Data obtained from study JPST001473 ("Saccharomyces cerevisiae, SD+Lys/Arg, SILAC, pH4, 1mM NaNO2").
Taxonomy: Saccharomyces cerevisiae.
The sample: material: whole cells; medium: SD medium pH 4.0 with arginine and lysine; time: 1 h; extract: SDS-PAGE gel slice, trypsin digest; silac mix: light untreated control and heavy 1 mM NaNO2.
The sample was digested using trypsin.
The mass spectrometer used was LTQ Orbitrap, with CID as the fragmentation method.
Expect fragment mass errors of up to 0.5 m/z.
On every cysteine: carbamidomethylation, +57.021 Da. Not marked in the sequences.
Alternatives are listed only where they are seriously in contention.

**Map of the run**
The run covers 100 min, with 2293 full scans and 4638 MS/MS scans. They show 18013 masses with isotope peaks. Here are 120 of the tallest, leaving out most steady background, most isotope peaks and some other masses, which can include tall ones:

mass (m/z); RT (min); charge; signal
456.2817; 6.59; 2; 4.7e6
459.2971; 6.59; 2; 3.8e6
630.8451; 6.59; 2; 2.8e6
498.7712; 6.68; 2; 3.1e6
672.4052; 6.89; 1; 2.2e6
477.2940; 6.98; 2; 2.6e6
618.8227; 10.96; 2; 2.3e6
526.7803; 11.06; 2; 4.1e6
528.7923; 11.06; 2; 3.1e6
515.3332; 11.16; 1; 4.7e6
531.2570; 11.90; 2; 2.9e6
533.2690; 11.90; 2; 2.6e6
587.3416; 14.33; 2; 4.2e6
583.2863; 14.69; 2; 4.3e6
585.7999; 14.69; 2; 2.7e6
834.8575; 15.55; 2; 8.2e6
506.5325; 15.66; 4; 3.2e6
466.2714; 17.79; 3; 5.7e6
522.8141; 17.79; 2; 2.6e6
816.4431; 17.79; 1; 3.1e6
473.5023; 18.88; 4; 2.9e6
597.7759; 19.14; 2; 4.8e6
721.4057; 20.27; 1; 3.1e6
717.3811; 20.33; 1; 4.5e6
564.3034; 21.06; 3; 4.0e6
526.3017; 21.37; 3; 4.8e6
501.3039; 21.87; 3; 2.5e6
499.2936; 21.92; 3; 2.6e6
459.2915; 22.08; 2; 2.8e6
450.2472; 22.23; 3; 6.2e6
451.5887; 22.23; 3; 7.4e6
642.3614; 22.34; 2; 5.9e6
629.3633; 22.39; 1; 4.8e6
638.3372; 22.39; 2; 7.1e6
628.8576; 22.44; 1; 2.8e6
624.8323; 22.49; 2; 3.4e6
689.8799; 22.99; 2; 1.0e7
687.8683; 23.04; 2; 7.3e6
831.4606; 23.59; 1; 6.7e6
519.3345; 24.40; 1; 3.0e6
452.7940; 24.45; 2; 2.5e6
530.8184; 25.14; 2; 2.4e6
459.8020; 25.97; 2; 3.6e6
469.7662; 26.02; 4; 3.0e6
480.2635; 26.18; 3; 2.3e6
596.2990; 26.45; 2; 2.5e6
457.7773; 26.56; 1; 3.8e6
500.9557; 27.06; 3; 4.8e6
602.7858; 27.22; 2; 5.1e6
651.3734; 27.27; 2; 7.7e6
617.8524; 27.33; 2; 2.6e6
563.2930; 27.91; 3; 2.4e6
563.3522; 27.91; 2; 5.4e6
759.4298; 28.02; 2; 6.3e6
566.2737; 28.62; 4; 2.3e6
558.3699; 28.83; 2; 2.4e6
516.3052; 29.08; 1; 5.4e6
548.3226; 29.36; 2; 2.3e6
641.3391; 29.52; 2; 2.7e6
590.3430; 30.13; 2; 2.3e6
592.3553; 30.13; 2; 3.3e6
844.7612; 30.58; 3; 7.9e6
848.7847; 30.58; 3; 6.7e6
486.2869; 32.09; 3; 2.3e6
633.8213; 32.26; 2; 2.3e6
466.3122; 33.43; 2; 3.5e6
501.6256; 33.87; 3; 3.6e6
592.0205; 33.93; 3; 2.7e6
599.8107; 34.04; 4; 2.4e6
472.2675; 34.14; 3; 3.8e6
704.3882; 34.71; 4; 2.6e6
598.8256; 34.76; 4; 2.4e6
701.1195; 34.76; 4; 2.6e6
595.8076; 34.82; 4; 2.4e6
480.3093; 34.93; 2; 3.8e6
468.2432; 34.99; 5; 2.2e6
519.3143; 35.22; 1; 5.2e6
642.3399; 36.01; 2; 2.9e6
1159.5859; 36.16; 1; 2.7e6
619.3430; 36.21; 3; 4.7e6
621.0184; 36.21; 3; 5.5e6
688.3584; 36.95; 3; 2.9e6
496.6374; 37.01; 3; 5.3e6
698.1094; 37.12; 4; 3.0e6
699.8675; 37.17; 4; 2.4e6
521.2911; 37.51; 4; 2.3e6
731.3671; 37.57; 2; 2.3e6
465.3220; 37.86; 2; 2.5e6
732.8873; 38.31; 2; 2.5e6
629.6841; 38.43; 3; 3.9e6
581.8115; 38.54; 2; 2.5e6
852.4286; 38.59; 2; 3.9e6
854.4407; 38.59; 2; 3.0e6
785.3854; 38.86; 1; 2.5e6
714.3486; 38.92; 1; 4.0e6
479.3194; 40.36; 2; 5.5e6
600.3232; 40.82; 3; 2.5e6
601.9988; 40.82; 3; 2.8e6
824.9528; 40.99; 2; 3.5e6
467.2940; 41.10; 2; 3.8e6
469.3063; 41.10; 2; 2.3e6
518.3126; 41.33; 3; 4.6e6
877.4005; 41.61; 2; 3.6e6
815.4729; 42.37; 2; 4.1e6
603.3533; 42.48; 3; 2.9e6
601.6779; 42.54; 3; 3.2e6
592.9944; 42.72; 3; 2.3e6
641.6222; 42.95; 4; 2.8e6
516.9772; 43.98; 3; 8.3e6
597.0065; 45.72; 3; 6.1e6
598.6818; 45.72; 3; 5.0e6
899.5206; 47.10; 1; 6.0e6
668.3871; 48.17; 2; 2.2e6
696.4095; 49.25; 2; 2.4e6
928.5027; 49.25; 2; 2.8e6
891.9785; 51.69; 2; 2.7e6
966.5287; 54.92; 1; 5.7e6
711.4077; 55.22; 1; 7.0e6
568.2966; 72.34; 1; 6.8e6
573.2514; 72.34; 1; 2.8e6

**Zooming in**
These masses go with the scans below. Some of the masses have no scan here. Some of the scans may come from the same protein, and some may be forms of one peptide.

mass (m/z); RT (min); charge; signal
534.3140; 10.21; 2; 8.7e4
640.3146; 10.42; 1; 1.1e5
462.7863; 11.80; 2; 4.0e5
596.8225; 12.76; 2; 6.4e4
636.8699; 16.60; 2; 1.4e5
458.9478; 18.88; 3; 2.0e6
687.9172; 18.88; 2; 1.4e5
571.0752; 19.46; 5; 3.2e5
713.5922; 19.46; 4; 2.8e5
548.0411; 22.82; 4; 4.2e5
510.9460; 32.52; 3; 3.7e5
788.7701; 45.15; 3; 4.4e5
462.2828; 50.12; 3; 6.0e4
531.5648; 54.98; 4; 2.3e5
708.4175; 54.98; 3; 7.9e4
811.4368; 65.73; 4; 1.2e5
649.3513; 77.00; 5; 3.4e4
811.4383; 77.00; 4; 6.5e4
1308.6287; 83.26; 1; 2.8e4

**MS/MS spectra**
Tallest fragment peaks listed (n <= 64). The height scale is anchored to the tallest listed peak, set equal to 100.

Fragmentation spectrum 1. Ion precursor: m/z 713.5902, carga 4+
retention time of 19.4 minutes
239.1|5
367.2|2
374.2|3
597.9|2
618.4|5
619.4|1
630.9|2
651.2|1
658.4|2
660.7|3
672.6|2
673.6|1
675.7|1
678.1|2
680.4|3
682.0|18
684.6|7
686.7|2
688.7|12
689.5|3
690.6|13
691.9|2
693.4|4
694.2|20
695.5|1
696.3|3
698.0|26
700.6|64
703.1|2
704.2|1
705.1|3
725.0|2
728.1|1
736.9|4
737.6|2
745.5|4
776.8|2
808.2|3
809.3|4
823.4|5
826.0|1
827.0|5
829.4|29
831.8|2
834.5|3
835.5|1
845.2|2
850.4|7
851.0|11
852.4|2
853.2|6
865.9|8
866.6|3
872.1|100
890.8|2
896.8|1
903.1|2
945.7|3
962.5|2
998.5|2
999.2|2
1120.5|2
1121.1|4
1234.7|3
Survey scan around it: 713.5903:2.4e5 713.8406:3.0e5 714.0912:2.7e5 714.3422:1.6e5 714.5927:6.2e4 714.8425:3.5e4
Ranked matches: {"THGAPTDEVRHVGDM[Oxidation]GNVKTDEN[Deamidated]GVAK": "strong"}
Interpreted peaks:
  239.1 b2
  374.2 y4
  618.4 y6
  619.4 y6 M+1
  680.4 b7
  682.0 y19+++ or y13-NH3++
  690.6 y13++
  736.9 b14++
  809.3 b8
  829.4 y23+++
  834.5 y8
  835.5 y8 M+1
  865.9 y25-H2O+++
  872.1 y25+++

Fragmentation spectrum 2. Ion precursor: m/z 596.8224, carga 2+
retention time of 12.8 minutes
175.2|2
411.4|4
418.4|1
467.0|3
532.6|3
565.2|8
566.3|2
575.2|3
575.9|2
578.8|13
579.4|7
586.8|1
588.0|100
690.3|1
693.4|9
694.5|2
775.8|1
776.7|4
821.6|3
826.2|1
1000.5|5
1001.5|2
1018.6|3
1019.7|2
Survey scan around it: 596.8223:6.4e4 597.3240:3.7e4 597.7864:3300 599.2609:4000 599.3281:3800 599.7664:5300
Ranked matches: {"ELEKKFQDR": "very strong"}
Interpreted peaks:
  175.2 y1
  411.4 y6++
  467.0 y7-H2O++
  532.6 y8++
  565.2 y4
  566.3 y4 M+1
  588.0 precursor-H2O++
  693.4 y5
  694.5 y5 M+1
  821.6 y6
  1000.5 b8-H2O
  1018.6 b8
  1019.7 b8 M+1

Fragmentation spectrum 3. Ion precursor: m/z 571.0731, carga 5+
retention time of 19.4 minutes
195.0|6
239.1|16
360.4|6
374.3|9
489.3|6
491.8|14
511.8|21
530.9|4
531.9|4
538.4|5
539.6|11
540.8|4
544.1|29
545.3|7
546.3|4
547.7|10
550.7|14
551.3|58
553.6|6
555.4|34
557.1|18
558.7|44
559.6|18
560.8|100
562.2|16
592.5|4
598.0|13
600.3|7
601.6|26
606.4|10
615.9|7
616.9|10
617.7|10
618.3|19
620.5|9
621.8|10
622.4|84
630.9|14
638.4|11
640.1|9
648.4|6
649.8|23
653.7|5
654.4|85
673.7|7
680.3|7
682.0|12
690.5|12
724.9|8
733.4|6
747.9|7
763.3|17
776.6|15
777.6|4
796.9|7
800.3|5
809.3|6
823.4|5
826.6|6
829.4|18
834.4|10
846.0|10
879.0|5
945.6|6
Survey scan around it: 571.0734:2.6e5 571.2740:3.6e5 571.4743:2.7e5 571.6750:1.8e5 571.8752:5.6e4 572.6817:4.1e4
Same neutral mass as scan 1, at another charge and at about the same time. Shared peaks include that scan's b2, b7, b8, y4, y6, y8 and y13++.
Ranked matches: {"THGAPTDEVRHVGDM[Oxidation]GNVKTDEN[Deamidated]GVAK": "strong"}
Interpreted peaks:
  239.1 b2
  374.3 y4
  489.3 y5
  491.8 b14+++
  551.3 y16+++
  600.3 y6-H2O
  601.6 b11++
  616.9 y12++
  618.3 y6
  630.9 b18+++
  680.3 b7
  690.5 y13++
  724.9 y20+++
  733.4 y7
  747.9 y14++
  763.3 y21+++
  776.6 y15++
  809.3 b8
  834.4 y8
  846.0 b24+++

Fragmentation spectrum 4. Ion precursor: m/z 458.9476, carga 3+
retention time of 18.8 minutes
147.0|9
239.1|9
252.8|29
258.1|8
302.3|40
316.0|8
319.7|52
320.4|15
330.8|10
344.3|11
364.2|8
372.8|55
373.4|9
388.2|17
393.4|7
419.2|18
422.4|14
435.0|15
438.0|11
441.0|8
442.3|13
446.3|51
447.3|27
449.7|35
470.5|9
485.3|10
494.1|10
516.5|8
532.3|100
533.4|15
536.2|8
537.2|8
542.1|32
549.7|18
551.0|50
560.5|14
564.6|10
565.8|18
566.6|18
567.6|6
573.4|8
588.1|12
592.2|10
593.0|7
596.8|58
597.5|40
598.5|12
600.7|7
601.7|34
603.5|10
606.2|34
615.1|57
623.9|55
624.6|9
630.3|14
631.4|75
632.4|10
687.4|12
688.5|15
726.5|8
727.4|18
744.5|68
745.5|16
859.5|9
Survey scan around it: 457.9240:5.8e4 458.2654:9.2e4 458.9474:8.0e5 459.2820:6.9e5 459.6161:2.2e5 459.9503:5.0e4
Ranked matches: {"VRYLVGGNKIQK": "very strong"}
Interpreted peaks:
  147.0 y1
  258.1 y2-NH3
  319.7 y9+++
  344.3 y6++
  372.8 y7++
  373.4 b7++
  388.2 y3
  419.2 b3
  422.4 y8++
  485.3 b9-H2O++
  516.5 y4
  532.3 b4
  533.4 b4 M+1
  542.1 b10-H2O++
  551.0 b10++
  560.5 y10++
  615.1 b11++
  631.4 b5
  632.4 b5 M+1
  687.4 y6
  688.5 b6
  727.4 b7-H2O or y7-NH3
  744.5 y7
  859.5 b8

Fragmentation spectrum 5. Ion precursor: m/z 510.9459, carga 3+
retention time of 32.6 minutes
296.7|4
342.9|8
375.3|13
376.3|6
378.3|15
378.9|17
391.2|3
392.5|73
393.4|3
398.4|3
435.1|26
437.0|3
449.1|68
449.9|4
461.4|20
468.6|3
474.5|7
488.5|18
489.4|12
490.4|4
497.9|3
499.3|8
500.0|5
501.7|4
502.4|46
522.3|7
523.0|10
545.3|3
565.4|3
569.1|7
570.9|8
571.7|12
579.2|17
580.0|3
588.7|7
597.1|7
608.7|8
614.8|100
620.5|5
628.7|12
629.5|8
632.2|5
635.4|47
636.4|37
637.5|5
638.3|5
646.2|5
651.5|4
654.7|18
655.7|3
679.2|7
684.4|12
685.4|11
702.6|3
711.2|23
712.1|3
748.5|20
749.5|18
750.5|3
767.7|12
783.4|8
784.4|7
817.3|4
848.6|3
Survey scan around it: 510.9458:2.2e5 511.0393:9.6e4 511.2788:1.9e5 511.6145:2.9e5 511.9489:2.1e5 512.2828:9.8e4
Ranked matches: {"FQDRHVIFLAER": "very strong"}
Interpreted peaks:
  375.3 y3
  391.2 b3
  392.5 b6++
  449.1 b7++
  522.3 b8++
  579.2 b9++
  614.8 b10++
  628.7 y10++
  635.4 y5
  684.4 b5
  748.5 y6
  783.4 b6

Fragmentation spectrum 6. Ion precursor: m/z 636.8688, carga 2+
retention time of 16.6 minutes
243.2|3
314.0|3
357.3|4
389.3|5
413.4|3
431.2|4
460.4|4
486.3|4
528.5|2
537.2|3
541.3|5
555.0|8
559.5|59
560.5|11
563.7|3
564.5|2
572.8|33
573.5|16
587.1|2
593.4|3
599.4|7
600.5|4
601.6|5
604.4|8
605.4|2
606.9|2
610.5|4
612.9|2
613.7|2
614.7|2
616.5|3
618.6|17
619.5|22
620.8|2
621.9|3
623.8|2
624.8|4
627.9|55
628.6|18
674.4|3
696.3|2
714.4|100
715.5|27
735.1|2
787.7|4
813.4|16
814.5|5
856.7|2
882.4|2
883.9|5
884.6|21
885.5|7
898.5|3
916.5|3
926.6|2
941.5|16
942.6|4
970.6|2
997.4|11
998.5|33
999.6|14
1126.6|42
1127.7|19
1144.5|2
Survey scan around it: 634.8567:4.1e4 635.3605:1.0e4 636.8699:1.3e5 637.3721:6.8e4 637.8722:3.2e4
Ranked matches: {"SIREIDVAGGKK": "very strong"}
Interpreted peaks:
  357.3 b3
  389.3 y4
  460.4 y5
  486.3 b4
  555.0 b11-H2O++
  559.5 y6
  560.5 y6 M+1
  593.4 y11++
  599.4 b5
  600.5 b5 M+1
  627.9 precursor-H2O++
  674.4 y7
  696.3 b6-H2O
  714.4 b6
  715.5 b6 M+1
  813.4 b7
  814.5 b7 M+1
  884.6 b8
  885.5 b8 M+1
  898.5 y9-H2O
  916.5 y9
  941.5 b9
  942.6 b9 M+1
  998.5 b10
  999.6 b10 M+1
  1126.6 b11
  1127.7 b11 M+1

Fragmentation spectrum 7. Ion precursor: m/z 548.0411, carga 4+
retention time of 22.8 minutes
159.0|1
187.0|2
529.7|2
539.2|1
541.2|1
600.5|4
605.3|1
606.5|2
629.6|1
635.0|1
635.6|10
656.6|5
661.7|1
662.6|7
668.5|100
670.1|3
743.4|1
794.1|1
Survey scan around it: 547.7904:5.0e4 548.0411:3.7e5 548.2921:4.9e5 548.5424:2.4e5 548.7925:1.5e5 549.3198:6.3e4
Ranked matches: {"RKPAKSWFHSNGGYGEVLR": "weak"}
Interpreted peaks:
  635.6 y17+++
  668.5 y12++ or b6
  670.1 b11++

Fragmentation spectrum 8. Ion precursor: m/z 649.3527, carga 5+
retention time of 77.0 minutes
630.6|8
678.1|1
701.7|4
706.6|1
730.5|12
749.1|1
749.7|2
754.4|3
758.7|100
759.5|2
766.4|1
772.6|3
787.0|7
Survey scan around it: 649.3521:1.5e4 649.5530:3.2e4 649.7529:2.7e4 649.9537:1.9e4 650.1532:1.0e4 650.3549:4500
Ranked matches: {"VLLDSKDVQQIDYKLESFQAVYNKLTGK": "weak"}
Interpreted peaks:
  630.6 y16+++
  754.4 b7-NH3

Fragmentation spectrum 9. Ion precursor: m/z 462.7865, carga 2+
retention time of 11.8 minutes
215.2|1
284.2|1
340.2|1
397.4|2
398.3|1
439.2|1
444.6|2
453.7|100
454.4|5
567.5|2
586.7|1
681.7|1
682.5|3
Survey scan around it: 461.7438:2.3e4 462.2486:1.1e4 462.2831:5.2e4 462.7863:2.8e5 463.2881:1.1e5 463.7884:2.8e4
Ranked matches: {"EIDVAGGK[Label:2H(4)]K[Label:2H(4)]": "strong"}
Interpreted peaks:
  453.7 precursor-H2O++
  567.5 y6
  682.5 y7

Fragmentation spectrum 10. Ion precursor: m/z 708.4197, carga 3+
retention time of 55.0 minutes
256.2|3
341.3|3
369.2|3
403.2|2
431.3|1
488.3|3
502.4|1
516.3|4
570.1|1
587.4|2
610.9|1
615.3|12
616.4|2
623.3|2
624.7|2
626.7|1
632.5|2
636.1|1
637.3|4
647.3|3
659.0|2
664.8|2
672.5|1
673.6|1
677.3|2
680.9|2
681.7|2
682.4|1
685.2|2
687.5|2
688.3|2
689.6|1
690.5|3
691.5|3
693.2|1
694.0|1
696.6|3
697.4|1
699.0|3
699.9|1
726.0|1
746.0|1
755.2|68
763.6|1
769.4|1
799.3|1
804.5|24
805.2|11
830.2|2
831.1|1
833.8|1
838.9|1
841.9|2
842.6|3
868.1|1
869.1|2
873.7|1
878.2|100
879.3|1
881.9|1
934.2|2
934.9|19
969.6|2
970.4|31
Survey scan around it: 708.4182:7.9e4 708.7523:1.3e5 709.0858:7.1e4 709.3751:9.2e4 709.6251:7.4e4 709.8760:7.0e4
Ranked matches: {"ALAIFVPVPSLAGFHKVQTK": "strong"}
Interpreted peaks:
  256.2 b3
  369.2 b4
  488.3 a5
  516.3 b5
  615.3 b6
  616.4 b6 M+1
  647.3 y18+++
  755.2 y14++
  804.5 y15++
  878.2 y16++
  934.9 y17++
  970.4 y18++

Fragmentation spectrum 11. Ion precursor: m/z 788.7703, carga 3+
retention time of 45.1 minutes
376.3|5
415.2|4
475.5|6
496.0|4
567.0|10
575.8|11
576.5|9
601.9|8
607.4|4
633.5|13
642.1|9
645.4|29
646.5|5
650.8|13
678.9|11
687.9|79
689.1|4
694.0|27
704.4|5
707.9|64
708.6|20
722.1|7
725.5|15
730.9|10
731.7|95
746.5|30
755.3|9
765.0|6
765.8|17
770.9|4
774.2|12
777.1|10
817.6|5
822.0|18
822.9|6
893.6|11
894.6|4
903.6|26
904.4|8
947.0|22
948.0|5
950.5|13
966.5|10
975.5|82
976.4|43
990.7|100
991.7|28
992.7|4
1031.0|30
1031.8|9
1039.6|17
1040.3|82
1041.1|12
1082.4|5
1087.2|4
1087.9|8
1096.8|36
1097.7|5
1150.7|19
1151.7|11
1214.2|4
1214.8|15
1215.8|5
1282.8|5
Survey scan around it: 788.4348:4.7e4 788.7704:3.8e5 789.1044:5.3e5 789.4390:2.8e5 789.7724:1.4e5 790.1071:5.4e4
Ranked matches: no peptide assigned

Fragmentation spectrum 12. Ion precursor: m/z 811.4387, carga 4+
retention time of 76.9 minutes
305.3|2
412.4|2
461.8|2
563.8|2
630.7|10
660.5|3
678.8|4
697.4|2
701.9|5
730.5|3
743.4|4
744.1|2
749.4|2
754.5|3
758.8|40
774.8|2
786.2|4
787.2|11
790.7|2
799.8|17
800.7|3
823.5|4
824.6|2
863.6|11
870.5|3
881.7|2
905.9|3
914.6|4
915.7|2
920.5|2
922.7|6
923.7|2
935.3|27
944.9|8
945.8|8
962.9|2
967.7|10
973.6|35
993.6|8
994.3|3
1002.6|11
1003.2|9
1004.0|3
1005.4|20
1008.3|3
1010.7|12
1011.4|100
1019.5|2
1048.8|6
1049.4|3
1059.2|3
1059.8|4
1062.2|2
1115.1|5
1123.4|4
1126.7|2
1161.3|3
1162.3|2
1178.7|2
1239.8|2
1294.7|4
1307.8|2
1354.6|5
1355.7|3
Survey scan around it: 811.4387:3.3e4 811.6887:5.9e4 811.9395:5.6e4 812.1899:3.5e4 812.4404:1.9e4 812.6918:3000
Ranked matches: {"VLLDSKDVQQIDYKLESFQAVYNKLTGK": "very strong"}
Interpreted peaks:
  563.8 b10++
  630.7 y16+++
  660.5 y6
  754.5 b7-NH3
  799.8 y14++
  863.6 y15++
  870.5 b8
  922.7 y8
  923.7 y8 M+1
  944.9 y16++ or b16++
  973.6 y25+++
  993.6 y9
  1002.6 y17++
  1059.2 y18++
  1126.7 b10
  1161.3 b20++
  1354.6 b12

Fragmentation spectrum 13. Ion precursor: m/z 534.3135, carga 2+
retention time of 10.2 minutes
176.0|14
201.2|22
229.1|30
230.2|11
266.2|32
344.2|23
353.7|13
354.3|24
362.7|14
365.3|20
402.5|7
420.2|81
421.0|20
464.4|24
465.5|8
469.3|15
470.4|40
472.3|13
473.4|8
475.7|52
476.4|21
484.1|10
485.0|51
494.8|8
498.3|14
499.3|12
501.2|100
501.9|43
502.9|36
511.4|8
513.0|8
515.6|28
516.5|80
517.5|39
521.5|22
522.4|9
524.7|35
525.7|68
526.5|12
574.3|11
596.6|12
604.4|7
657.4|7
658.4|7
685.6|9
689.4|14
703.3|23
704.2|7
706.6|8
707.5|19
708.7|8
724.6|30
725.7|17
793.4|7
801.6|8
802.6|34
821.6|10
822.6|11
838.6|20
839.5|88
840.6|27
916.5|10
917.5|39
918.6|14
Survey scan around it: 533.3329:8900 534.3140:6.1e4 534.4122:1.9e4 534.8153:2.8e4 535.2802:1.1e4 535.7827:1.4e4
Ranked matches: {"VEDQK[Label:2H(4)]VVDK[Label:2H(4)]": "very strong"}
Interpreted peaks:
  201.2 a2
  229.1 b2
  266.2 y2
  344.2 b3
  362.7 y6++
  365.3 y3
  420.2 y7++
  464.4 y4
  465.5 y4 M+1
  472.3 b4
  485.0 y8++
  525.7 precursor-H2O++
  596.6 y5
  604.4 b5
  703.3 b6
  704.2 b6 M+1
  706.6 y6-H2O
  707.5 y6-NH3
  708.7 y6-NH3 M+1
  724.6 y6
  725.7 y6 M+1
  802.6 b7
  821.6 y7-H2O
  822.6 y7-NH3
  839.5 y7
  840.6 y7 M+1
  917.5 b8
  918.6 b8 M+1

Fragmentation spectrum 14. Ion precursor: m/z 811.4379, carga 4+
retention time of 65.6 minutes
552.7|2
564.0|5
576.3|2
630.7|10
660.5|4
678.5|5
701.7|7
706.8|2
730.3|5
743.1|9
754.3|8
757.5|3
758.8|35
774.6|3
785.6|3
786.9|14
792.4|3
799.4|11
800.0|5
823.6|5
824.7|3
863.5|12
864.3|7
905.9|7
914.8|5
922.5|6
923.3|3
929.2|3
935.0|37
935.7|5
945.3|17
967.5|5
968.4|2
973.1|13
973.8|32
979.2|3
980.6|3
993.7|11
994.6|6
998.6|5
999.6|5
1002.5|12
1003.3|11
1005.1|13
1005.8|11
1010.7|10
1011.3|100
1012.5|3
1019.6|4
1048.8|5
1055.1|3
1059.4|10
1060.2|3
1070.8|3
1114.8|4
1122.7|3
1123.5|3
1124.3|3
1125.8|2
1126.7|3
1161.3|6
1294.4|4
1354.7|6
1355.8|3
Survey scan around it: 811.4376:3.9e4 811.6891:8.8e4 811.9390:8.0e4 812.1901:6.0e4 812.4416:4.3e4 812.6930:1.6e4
The same precursor as scan 12, but 11 min earlier. The peaks in common include that scan's b20++, y6, y8, y9, y14++, y16+++, y17++ and y18++.
Ranked matches: {"VLLDSKDVQQIDYKLESFQAVYNKLTGK": "very strong"}
Interpreted peaks:
  630.7 y16+++
  660.5 y6
  743.1 y13++ or y19-H2O+++
  799.4 y14++
  863.5 y15++ or y22+++
  922.5 y8
  923.3 y8 M+1
  935.0 y24+++
  945.3 y16++
  993.7 y9
  994.6 y9 M+1
  998.6 b9
  1002.5 y17++
  1011.3 y26+++
  1059.4 y18++
  1125.8 b19++
  1126.7 b10
  1161.3 b20++
  1294.4 y22++
  1354.7 b12

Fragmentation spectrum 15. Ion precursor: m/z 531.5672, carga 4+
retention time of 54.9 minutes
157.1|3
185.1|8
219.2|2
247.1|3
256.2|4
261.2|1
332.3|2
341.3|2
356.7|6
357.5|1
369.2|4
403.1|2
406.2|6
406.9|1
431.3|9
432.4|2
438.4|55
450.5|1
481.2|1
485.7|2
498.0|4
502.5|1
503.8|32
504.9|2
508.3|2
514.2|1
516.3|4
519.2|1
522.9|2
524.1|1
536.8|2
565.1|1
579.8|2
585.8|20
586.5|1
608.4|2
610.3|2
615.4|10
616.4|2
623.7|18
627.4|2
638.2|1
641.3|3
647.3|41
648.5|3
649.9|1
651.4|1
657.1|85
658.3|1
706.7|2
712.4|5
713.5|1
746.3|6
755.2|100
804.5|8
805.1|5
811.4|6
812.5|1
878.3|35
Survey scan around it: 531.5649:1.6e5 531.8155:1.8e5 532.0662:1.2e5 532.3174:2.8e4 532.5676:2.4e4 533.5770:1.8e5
The same neutral mass as scan 10, at another charge and at about the same time. Shared peaks include scan 10's b3, b4, b5, b6, y14++, y15++, y16++ and y18+++.
Ranked matches: {"ALAIFVPVPSLAGFHKVQTK": "very strong"}
Interpreted peaks:
  157.1 a2
  185.1 b2
  256.2 b3
  369.2 b4
  438.4 y12+++
  503.8 y14+++
  508.3 y9++
  516.3 b5
  585.8 y16+++
  608.4 y11++
  615.4 b6
  616.4 b6 M+1
  623.7 y17+++
  647.3 y18+++
  657.1 y12++
  712.4 b7
  713.5 b7 M+1
  755.2 y14++
  804.5 y15++
  811.4 b8
  812.5 b8 M+1
  878.3 y16++

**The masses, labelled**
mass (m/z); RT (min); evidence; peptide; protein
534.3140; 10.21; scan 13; VEDQK[Label:2H(4)]VVDK[Label:2H(4)]; RPL6A (or a close relative)
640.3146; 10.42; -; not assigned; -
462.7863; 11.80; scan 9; EIDVAGGK[Label:2H(4)]K[Label:2H(4)]; RPS7A
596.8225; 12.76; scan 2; ELEKKFQDR; RPS7A
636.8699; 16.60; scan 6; SIREIDVAGGKK; RPS7A
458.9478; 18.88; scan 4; VRYLVGGNKIQK; RPS7A (or a close relative)
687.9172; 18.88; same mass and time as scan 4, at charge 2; VRYLVGGNKIQK; RPS7A (or a close relative)
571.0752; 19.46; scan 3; THGAPTDEVRHVGDM[Oxidation]GNVKTDEN[Deamidated]GVAK; SOD1
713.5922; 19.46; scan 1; THGAPTDEVRHVGDM[Oxidation]GNVKTDEN[Deamidated]GVAK; SOD1
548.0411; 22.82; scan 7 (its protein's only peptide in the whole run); RKPAKSWFHSNGGYGEVLR (only a guess); PUS9, if the peptide is right (rests on one peptide)
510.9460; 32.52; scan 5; FQDRHVIFLAER; RPS7A
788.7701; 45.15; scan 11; not assigned; -
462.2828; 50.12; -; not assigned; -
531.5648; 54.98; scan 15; ALAIFVPVPSLAGFHKVQTK; RPS7A
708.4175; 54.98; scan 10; ALAIFVPVPSLAGFHKVQTK; RPS7A
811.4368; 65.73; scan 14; VLLDSKDVQQIDYKLESFQAVYNKLTGK; RPS7A (or a close relative)
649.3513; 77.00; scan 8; VLLDSKDVQQIDYKLESFQAVYNKLTGK (uncertain); RPS7A (or a close relative), if the peptide is right
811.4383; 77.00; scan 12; VLLDSKDVQQIDYKLESFQAVYNKLTGK; RPS7A (or a close relative)
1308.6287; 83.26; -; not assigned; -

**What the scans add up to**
- Scans 2, 4, 5, 6, 9, 10, 12, 14 and 15: 7 peptides of Small ribosomal subunit protein eS7A (RPS7A, P26786). These scans cover residues 45-76, 80-96 and 140-179 of its 190 residues. 2 of the peptides could also come from a close relative. Scan 8 may belong here too.